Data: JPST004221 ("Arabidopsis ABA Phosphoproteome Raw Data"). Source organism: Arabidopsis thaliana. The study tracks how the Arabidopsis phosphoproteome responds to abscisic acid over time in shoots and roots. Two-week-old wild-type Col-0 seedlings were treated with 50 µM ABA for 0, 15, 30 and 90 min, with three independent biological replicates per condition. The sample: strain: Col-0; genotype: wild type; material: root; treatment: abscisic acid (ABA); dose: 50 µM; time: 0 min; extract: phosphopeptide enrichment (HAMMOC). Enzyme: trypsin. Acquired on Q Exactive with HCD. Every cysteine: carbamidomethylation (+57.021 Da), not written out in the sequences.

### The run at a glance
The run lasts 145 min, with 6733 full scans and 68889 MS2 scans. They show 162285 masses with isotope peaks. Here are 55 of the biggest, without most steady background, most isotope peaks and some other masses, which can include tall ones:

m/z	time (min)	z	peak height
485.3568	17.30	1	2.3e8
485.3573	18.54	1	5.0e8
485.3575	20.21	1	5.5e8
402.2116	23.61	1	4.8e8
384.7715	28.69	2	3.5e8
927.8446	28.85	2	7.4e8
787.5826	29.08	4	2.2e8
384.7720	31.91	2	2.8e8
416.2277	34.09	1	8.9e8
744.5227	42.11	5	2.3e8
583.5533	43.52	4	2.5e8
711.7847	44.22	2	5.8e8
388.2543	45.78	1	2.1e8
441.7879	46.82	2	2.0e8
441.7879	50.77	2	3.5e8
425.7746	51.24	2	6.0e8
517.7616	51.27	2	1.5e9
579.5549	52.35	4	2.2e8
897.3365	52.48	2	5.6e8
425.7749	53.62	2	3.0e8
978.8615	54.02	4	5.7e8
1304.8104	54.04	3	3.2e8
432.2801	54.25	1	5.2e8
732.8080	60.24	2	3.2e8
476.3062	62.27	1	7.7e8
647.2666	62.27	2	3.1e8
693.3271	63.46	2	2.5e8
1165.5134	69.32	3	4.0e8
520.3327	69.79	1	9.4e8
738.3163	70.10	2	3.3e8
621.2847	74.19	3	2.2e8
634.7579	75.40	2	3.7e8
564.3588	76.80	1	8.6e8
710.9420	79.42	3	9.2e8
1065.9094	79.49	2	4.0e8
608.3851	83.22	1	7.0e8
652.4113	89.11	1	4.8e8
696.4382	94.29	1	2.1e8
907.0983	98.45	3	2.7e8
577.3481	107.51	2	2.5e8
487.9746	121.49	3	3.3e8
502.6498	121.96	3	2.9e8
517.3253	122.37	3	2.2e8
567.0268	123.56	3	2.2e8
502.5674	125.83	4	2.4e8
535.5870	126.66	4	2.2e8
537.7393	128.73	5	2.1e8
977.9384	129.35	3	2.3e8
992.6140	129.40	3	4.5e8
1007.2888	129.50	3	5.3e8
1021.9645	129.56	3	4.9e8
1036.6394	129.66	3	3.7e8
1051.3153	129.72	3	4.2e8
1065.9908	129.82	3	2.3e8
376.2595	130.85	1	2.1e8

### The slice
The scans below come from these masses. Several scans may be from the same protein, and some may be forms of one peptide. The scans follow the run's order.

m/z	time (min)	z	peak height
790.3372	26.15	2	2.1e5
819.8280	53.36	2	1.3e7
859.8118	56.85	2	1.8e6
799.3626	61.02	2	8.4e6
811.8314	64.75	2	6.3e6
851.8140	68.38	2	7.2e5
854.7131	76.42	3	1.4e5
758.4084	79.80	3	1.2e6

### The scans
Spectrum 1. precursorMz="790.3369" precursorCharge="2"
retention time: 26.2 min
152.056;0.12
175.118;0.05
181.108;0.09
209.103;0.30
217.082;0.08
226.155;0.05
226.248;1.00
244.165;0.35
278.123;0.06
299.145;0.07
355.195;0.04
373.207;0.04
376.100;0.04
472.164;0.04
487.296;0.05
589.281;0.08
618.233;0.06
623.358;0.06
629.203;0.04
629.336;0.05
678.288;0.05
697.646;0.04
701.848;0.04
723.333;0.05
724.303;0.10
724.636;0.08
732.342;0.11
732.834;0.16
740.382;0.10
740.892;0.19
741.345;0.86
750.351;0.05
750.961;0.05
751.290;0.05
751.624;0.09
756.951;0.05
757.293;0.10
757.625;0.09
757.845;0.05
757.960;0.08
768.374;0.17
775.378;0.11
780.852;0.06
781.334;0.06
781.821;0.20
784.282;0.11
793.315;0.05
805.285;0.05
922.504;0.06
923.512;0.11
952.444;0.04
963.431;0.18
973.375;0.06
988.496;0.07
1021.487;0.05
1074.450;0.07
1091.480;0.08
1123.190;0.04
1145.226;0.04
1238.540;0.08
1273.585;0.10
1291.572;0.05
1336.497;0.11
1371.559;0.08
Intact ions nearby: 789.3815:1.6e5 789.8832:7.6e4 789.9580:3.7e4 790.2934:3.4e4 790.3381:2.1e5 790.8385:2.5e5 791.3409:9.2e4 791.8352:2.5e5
Best match: HAS(ph)SENVSVSEEPK
Confidence: probable
Competing matches: HASS(ph)ENVSVSEEPK (outside chance)
Too few site-determining ions to place the modification firmly.
Source protein: Protamine P1 family protein (AXX17_At2g33890, A0A178VTB7)
Identified fragments, assuming the first:
a(2): 181.108
b(2): 209.103
y(2)-H2O: 226.155
y(2): 244.165
b(3)-H3PO4: 278.123
y(3)-H2O: 355.195
y(3): 373.207
b(3): 376.100
y(5): 589.281
p-H3PO4^2: 741.345
y(7): 775.378
p-H2O^2: 781.334
p-NH3^2: 781.821
b(7): 805.285
b(9)-H2O: 973.375
y(9): 988.496
y(12)-H3PO4: 1273.585
b(12): 1336.497
y(12): 1371.559

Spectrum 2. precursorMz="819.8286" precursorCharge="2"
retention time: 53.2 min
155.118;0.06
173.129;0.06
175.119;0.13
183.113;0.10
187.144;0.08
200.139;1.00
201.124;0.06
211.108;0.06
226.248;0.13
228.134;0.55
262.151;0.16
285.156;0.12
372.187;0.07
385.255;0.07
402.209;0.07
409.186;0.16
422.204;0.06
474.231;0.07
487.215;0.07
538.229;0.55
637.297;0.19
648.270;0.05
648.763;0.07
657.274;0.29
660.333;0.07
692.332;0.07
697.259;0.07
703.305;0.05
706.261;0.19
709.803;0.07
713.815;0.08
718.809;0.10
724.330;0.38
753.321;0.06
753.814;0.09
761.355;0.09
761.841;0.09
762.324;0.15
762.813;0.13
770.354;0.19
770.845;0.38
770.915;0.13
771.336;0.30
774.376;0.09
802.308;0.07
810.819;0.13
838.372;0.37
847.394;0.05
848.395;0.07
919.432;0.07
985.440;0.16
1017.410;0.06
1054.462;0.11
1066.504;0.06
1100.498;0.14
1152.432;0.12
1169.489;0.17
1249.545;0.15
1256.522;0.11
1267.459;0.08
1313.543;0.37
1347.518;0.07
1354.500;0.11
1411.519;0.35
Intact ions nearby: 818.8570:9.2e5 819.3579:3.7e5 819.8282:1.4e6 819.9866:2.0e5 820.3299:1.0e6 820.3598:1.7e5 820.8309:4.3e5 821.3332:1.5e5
Best match: NLGSDS(ph)FNSVEM(ox)SR
Confidence: secure
Source protein: PAN domain-containing protein At5g03700 (At5g03700, Q9LZR8)
Identified fragments:
y(1): 175.119
a(2): 200.139
b(2)-NH3: 211.108
b(2): 228.134
y(2): 262.151
b(3): 285.156
b(4): 372.187
y(3): 409.186
y(4)-CH4SO: 474.231
b(5): 487.215
y(4): 538.229
y(5): 637.297
y(12)-H3PO4^2: 657.274
y(6)-CH4SO: 660.333
y(12)-H2O^2: 697.259
b(7)-H3PO4: 703.305
y(12)^2: 706.261
y(13)-H3PO4^2: 713.815
y(6): 724.330
p-H3PO4^2: 770.845
y(7)-CH4SO: 774.376
p-H2O^2: 810.819
y(7): 838.372
y(8): 985.440
y(9)-H3PO4: 1054.462
y(9): 1152.432
y(10)-H3PO4: 1169.489
y(11)-H3PO4: 1256.522
y(10): 1267.459
y(12)-H3PO4: 1313.543
y(12)-CH4SO: 1347.518
y(11): 1354.500
y(12): 1411.519

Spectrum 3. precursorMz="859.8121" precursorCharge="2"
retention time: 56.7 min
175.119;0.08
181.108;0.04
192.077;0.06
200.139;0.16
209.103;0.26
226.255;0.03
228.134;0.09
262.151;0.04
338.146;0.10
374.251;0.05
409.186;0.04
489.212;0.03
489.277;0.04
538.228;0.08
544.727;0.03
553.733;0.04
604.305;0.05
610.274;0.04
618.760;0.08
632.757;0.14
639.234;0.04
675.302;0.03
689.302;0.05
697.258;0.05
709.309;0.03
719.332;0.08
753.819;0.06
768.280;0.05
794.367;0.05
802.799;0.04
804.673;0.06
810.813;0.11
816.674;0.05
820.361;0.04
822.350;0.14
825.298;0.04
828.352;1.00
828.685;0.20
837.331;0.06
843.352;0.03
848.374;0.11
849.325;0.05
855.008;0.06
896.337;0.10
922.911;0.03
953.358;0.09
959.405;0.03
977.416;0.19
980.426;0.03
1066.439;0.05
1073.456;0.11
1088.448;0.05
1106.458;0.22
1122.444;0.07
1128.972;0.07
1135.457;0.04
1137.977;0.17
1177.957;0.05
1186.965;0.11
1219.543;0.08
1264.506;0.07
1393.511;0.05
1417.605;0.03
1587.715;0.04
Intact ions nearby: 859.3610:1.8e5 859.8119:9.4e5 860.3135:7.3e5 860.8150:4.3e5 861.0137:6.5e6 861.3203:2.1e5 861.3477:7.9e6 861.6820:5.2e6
Compared with scan 2, this peptide measures about 79.97 Da heavier. The peaks in common include scan 2's b(2), y(1), y(2), y(3) and y(4).
Best match: NLGS(ph)DSFNS(ph)VEM(ox)SR
Confidence: favoured
Competing matches: NLGSDS(ph)FNS(ph)VEM(ox)SR (outside chance)
Too few site-determining ions to place the modification firmly.
Source protein: PAN domain-containing protein At5g03700 (At5g03700, Q9LZR8)
Identified fragments, assuming the first:
y(1): 175.119
a(2): 200.139
b(2): 228.134
y(2): 262.151
y(3): 409.186
y(4): 538.228
y(12)-H3PO4^2: 697.258
y(7)-H3PO4: 820.361
y(9)-CH4SO: 1088.448
y(12)-H3PO4: 1393.511

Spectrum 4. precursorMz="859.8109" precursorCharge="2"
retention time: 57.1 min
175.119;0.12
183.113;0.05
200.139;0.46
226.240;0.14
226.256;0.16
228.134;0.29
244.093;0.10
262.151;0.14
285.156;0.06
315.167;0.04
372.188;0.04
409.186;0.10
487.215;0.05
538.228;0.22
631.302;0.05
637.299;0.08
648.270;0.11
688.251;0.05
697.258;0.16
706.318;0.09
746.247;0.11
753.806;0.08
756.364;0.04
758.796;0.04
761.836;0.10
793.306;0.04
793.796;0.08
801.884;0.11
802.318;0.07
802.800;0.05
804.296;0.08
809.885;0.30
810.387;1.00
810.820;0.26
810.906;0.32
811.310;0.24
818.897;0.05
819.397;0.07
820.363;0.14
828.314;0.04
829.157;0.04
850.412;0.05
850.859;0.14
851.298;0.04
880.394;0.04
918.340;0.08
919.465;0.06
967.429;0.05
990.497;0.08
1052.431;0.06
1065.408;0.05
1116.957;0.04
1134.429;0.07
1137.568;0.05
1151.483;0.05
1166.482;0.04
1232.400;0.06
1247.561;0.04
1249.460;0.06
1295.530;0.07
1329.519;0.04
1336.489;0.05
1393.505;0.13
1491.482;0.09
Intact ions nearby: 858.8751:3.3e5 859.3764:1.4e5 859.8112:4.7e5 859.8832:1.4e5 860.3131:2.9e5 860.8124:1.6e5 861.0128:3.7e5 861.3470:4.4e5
Compared with scan 2, the neutral mass is about 79.96 Da heavier. The peaks in common include scan 2's b(3), b(4), b(5), y(1), y(2), y(3), y(4) and y(5). Moved by the same mass: scan 2's y(6) to 804.296, y(7) to 918.340, y(8) to 1065.408, y(9) to 1232.400, y(12) to 1491.482.
Best match: NLGSDS(ph)FNS(ph)VEM(ox)SR
Confidence: secure
Source protein: PAN domain-containing protein At5g03700 (At5g03700, Q9LZR8)
Identified fragments:
y(1): 175.119
a(2): 200.139
b(2): 228.134
y(2): 262.151
b(3): 285.156
b(4): 372.188
y(3): 409.186
b(5): 487.215
y(4): 538.228
y(5): 637.299
y(12)-H3PO4^2: 697.258
y(6)-H3PO4: 706.318
y(12)^2: 746.247
y(13)-H3PO4^2: 753.806
y(6): 804.296
p-H3PO4^2: 810.820
y(7)-H3PO4: 820.363
p-NH3^2: 851.298
y(7): 918.340
y(8)-H3PO4: 967.429
y(8): 1065.408
y(9)-H3PO4: 1134.429
y(9): 1232.400
y(10)-H3PO4: 1249.460
y(11)-H3PO4: 1336.489
y(12)-H3PO4: 1393.505
y(12): 1491.482

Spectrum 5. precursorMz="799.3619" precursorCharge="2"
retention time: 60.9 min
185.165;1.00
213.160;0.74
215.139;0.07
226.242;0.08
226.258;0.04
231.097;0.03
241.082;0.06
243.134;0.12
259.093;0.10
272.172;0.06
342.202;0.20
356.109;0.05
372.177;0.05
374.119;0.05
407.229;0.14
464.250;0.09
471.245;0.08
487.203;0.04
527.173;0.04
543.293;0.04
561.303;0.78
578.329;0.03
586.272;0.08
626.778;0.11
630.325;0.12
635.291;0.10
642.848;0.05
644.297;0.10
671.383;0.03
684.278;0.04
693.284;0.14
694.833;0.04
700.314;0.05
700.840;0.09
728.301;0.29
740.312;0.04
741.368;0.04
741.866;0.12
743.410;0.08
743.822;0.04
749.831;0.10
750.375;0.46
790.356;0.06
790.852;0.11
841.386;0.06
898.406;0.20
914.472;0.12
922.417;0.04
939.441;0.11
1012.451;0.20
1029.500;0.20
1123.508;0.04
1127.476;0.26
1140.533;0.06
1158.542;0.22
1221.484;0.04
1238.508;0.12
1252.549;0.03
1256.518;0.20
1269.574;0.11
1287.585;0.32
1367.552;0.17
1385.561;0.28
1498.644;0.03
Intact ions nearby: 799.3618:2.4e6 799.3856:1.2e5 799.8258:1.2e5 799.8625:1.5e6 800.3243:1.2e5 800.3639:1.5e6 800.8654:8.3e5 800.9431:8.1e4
Best match: VLEEDNGLS(ph)PGPYK
Confidence: secure
Source protein: PAN domain-containing protein At5g03700 (At5g03700, Q9LZR8)
Identified fragments:
a(2): 185.165
b(2): 213.160
internal-LE-CO: 215.139
internal-EE-CO: 231.097
internal-EE-H2O: 241.082
internal-LE: 243.134
internal-EE: 259.093
b(3): 342.202
internal-EED-H2O: 356.109
internal-LEE: 372.177
internal-EED: 374.119
y(3): 407.229
y(4): 464.250
b(4): 471.245
internal-LEED: 487.203
y(5): 561.303
b(5): 586.272
y(6)-H3PO4: 630.325
y(12)-H3PO4^2: 644.297
y(12)-H2O^2: 684.278
y(12)^2: 693.284
b(6): 700.314
y(13)-H3PO4^2: 700.840
y(6): 728.301
b(7)-NH3: 740.312
y(7)-H3PO4: 743.410
y(13)^2: 749.831
p-H3PO4^2: 750.375
p-H2O^2: 790.356
p-NH3^2: 790.852
y(7): 841.386
y(8): 898.406
y(9)-H3PO4: 914.472
b(9)-H3PO4: 939.441
y(9): 1012.451
y(10)-H3PO4: 1029.500
y(10): 1127.476
y(11)-H3PO4: 1158.542
y(11)-H2O: 1238.508
y(11): 1256.518
y(12)-H3PO4: 1287.585
y(12)-H2O: 1367.552
y(12): 1385.561
y(13): 1498.644

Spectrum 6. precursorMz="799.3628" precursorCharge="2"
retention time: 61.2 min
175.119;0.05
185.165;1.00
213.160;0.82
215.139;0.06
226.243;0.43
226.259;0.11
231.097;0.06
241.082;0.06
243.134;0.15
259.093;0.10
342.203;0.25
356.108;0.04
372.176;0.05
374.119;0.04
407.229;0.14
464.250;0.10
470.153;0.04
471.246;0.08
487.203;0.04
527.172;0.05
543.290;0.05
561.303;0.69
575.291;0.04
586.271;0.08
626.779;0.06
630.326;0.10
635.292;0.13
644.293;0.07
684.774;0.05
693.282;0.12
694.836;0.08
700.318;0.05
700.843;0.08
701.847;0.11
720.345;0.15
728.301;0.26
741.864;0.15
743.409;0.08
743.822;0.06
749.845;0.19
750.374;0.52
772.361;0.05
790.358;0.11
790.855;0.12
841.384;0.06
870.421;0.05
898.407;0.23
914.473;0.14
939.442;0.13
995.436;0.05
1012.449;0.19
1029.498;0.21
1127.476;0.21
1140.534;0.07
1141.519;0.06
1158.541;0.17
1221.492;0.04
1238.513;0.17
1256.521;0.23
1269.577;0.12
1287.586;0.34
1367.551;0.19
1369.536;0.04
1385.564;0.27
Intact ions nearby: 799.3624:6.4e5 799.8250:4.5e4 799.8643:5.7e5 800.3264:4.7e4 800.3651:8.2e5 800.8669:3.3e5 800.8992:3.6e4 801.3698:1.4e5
The same precursor as scan 5 and at about the same time. Recurring here: that scan's y(6), y(7), y(8), y(9), y(10), y(11), y(12) and y(12)^2.
Best match: VLEEDNGLS(ph)PGPYK
Confidence: secure
Source protein: PAN domain-containing protein At5g03700 (At5g03700, Q9LZR8)
Identified fragments:
a(2): 185.165
b(2): 213.160
internal-LE-CO: 215.139
internal-EE-CO: 231.097
internal-EE-H2O: 241.082
internal-LE: 243.134
internal-EE: 259.093
b(3): 342.203
internal-EED-H2O: 356.108
internal-LEE: 372.176
internal-EED: 374.119
y(3): 407.229
y(4): 464.250
b(4): 471.246
internal-LEED: 487.203
y(5): 561.303
b(5): 586.271
y(6)-H3PO4: 630.326
y(12)-H3PO4^2: 644.293
y(12)-NH3^2: 684.774
y(12)^2: 693.282
b(6): 700.318
y(13)-H3PO4^2: 700.843
y(6): 728.301
y(7)-H3PO4: 743.409
p-H3PO4^2: 750.374
p-H2O^2: 790.358
p-NH3^2: 790.855
y(7): 841.384
b(8): 870.421
y(8): 898.407
y(9)-H3PO4: 914.473
b(9)-H3PO4: 939.442
y(9): 1012.449
y(10)-H3PO4: 1029.498
y(10): 1127.476
y(11)-H3PO4: 1158.541
y(11)-H2O: 1238.513
y(11): 1256.521
y(12)-H3PO4: 1287.586
y(12)-H2O: 1367.551
y(12): 1385.564

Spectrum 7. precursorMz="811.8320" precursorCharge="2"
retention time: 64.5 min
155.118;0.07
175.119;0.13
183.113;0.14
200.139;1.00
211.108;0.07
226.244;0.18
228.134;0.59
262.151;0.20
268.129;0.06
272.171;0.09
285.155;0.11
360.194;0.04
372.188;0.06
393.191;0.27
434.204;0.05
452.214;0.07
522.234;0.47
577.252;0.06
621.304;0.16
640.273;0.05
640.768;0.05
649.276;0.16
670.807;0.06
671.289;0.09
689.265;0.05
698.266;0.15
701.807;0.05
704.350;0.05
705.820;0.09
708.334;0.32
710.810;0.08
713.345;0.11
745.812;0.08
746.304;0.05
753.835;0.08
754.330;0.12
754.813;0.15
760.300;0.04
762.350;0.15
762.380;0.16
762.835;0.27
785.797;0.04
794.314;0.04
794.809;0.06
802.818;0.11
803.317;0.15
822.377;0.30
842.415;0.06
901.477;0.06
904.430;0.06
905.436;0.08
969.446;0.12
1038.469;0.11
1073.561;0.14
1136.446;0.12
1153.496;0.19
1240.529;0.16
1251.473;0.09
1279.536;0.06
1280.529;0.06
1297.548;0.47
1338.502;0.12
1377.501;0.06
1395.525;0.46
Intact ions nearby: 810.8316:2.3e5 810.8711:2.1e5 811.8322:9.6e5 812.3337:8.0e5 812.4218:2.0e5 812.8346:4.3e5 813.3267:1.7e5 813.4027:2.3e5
Against scan 2, this peptide measures about 15.99 Da lighter. Recurring here: that scan's b(2), b(3), b(4), y(1) and y(2). Moved by the same mass: scan 2's y(3) to 393.191, y(4) to 522.234, y(5) to 621.304, y(6) to 708.334, y(7) to 822.377.
Best match: NLGSDS(ph)FNSVEMSR
Confidence: secure
Source protein: PAN domain-containing protein At5g03700 (At5g03700, Q9LZR8)
Identified fragments:
y(1): 175.119
a(2): 200.139
b(2)-NH3: 211.108
b(2): 228.134
y(2): 262.151
b(3)-NH3: 268.129
b(3): 285.155
b(4): 372.188
y(3): 393.191
y(4): 522.234
y(10)-H3PO4^2: 577.252
y(5): 621.304
y(12)-H3PO4^2: 649.276
y(12)-H2O^2: 689.265
y(12)^2: 698.266
y(13)-H3PO4^2: 705.820
y(6): 708.334
y(13)^2: 754.813
p-H3PO4^2: 762.835
p-H2O^2: 802.818
p-NH3^2: 803.317
y(7): 822.377
y(8): 969.446
y(9)-H3PO4: 1038.469
y(9): 1136.446
y(10)-H3PO4: 1153.496
y(11)-H3PO4: 1240.529
y(10): 1251.473
y(12)-H3PO4: 1297.548
y(11): 1338.502
y(12): 1395.525

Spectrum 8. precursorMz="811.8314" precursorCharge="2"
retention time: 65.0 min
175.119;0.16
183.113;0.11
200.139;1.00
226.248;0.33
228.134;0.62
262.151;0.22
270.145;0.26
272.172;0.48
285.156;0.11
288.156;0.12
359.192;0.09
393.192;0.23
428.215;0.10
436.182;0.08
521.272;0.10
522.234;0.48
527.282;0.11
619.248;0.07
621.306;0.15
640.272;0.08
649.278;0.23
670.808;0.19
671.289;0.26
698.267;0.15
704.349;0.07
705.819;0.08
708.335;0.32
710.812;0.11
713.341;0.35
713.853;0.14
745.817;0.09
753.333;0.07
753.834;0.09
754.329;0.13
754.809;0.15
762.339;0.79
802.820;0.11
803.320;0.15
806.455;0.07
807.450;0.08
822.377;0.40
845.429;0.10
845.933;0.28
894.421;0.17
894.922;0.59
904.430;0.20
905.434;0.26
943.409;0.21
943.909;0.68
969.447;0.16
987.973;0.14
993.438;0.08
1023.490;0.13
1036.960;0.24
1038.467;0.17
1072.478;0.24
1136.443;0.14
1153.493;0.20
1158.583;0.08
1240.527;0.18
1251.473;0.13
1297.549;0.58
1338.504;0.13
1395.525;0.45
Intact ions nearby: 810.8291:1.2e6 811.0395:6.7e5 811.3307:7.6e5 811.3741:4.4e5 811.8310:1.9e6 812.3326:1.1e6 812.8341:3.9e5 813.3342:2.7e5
The same precursor as scan 7 and at about the same time. Shared peaks include scan 7's y(7), y(8), y(9), y(10), y(11), y(12), y(12)^2 and y(13)^2.
Best match: NLGSDS(ph)FNSVEMSR
Confidence: secure
Source protein: PAN domain-containing protein At5g03700 (At5g03700, Q9LZR8)
Identified fragments:
y(1): 175.119
a(2): 200.139
b(2): 228.134
y(2): 262.151
b(3): 285.156
y(3): 393.192
y(4): 522.234
y(5): 621.306
y(12)-H3PO4^2: 649.278
y(12)^2: 698.267
y(13)-H3PO4^2: 705.819
y(6): 708.335
y(13)^2: 754.809
p-H2O^2: 802.820
p-NH3^2: 803.320
y(7): 822.377
y(8): 969.447
y(9)-H3PO4: 1038.467
y(9): 1136.443
y(10)-H3PO4: 1153.493
y(11)-H3PO4: 1240.527
y(10): 1251.473
y(12)-H3PO4: 1297.549
y(11): 1338.504
y(12): 1395.525

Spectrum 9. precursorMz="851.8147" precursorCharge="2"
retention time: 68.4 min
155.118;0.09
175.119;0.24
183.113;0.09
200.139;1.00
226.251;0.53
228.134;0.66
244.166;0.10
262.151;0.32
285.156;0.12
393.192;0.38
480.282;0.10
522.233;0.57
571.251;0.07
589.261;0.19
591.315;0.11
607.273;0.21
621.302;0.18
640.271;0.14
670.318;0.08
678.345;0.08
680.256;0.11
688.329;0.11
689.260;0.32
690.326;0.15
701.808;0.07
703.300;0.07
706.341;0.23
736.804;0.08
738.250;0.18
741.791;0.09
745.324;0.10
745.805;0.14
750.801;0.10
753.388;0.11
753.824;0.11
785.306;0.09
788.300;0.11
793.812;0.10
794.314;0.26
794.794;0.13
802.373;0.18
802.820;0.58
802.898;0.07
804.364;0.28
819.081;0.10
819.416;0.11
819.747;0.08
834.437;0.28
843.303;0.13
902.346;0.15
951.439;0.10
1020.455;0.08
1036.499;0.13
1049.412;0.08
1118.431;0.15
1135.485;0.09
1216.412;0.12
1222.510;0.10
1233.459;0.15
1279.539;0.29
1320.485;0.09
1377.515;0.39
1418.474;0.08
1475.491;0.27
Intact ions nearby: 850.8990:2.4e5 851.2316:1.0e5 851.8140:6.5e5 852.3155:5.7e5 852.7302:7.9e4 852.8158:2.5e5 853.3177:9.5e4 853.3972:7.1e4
Against scan 7, this peptide measures about 79.97 Da heavier. Recurring here: that scan's b(2), b(3), y(1), y(2), y(3), y(4) and y(5). Moved by the same mass: scan 7's y(6) to 788.300, y(7) to 902.346, y(8) to 1049.412, y(9) to 1216.412, y(11) to 1418.474.
Best match: NLGSDS(ph)FNS(ph)VEMSR
Confidence: secure
Source protein: PAN domain-containing protein At5g03700 (At5g03700, Q9LZR8)
Identified fragments:
y(1): 175.119
a(2): 200.139
b(2): 228.134
y(2): 262.151
b(3): 285.156
y(3): 393.192
y(4): 522.233
y(5): 621.302
y(12)-H3PO4^2: 689.260
y(6)-H3PO4: 690.326
b(7)-H3PO4: 703.300
y(12)^2: 738.250
y(13)-H3PO4^2: 745.805
y(6): 788.300
y(13)^2: 794.794
p-H3PO4^2: 802.820
y(7)-H3PO4: 804.364
p-NH3^2: 843.303
y(7): 902.346
y(8)-H3PO4: 951.439
y(8): 1049.412
y(9)-H3PO4: 1118.431
y(9): 1216.412
y(10)-H3PO4: 1233.459
y(11)-H3PO4: 1320.485
y(12)-H3PO4: 1377.515
y(11): 1418.474
y(12): 1475.491

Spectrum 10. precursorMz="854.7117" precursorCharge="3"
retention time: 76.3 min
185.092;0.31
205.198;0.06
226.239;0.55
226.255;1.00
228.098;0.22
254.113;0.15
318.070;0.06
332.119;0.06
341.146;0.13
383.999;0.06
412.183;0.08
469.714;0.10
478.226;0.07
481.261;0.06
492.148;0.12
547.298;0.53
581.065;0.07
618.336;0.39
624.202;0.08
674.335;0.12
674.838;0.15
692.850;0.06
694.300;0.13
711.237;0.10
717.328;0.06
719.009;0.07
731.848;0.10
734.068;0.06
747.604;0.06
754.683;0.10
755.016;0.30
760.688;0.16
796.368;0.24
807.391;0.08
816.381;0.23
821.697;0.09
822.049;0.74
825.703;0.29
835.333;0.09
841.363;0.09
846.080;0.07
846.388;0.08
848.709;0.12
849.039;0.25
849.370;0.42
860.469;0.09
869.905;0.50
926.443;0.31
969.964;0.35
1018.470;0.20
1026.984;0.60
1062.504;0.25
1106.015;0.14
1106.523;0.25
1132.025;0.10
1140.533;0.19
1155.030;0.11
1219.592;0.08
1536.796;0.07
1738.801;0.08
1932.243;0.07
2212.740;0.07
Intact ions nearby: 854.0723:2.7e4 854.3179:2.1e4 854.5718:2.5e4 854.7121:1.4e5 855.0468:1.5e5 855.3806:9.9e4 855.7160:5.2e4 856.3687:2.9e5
Best match: SPS(ph)SANSLFEDQEETNKAPFQR
Confidence: probable
Source protein: Protamine P1 family protein (AXX17_At2g33890, A0A178VTB7)
Identified fragments:
b(2): 185.092
b(3)-H3PO4: 254.113
b(4)-H3PO4: 341.146
b(5)-H3PO4: 412.183
y(8)^2: 481.261
b(5)-H2O: 492.148
y(4): 547.298
y(5): 618.336
b(6): 624.202
y(11)^2: 674.335
y(11)^2+i: 674.838
b(7): 711.237
y(12)^2: 731.848
y(13)^2: 796.368
p-H3PO4^3: 822.049
y(21)^3: 825.703
p-H2O^3: 848.709
p-NH3^3: 849.039
p-NH3^3+i: 849.370
y(7): 860.469
y(14)^2: 869.905
y(15)^2: 926.443
y(16)^2: 969.964
y(17)-NH3^2: 1018.470
y(17)^2: 1026.984
y(18)^2: 1062.504
y(19)^2: 1106.015
y(19)^2+i: 1106.523
y(20)-H3PO4^2: 1140.533
y(10): 1219.592
y(14): 1738.801

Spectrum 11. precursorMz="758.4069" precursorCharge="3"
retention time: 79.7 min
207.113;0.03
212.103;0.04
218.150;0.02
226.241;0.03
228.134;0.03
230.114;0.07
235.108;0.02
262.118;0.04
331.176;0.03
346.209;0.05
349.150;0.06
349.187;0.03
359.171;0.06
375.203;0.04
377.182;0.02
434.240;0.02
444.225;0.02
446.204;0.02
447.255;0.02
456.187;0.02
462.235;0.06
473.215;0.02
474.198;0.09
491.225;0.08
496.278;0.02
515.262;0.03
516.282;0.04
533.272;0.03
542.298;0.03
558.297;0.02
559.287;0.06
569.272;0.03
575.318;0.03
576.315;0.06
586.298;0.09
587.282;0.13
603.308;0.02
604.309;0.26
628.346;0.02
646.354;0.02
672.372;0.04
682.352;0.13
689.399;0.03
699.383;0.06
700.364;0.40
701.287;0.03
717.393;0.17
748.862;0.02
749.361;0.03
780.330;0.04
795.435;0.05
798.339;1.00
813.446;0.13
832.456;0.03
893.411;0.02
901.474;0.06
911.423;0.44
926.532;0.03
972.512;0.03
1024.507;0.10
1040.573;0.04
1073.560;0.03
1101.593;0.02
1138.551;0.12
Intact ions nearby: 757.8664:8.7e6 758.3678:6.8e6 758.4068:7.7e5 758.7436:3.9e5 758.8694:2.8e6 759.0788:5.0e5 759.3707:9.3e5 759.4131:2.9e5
Best match: ATGSKVRAAQMEVQVAAIAVCL
Confidence: probable
Source protein: Ubiquitin-conjugating enzyme/RWD-like protein (ELC, A0A1I9LRG2)
Identified fragments:
b(3)-H2O: 212.103
b(3): 230.114
y(4)-H2O: 444.225
y(4): 462.235
y(5): 575.318
y(6): 646.354
y(7): 717.393

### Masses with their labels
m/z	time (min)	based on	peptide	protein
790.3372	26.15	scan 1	HAS(ph)SENVSVSEEPK (site uncertain)	Protamine P1 family protein (A0A178VTB7)
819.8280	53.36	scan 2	NLGSDS(ph)FNSVEM(ox)SR	At5g03700
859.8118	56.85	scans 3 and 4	NLGSDS(ph)FNS(ph)VEM(ox)SR	At5g03700
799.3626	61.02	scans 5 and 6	VLEEDNGLS(ph)PGPYK	At5g03700
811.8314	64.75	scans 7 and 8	NLGSDS(ph)FNSVEMSR	At5g03700
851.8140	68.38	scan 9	NLGSDS(ph)FNS(ph)VEMSR	At5g03700
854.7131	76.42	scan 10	SPS(ph)SANSLFEDQEETNKAPFQR	Protamine P1 family protein (A0A178VTB7)
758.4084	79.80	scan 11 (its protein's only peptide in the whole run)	ATGSKVRAAQMEVQVAAIAVCL	ELC (rests on one peptide)

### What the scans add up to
- Scans 1 and 10: 2 peptides of Protamine P1 family protein (AXX17_At2g33890, A0A178VTB7). These scans cover residues 200-235 of its 297 residues.
- Scans 2, 3, 4, 5, 6, 7, 8 and 9: 2 peptides of PAN domain-containing protein At5g03700 (At5g03700, Q9LZR8). These scans cover residues 454-481 of its 482 residues.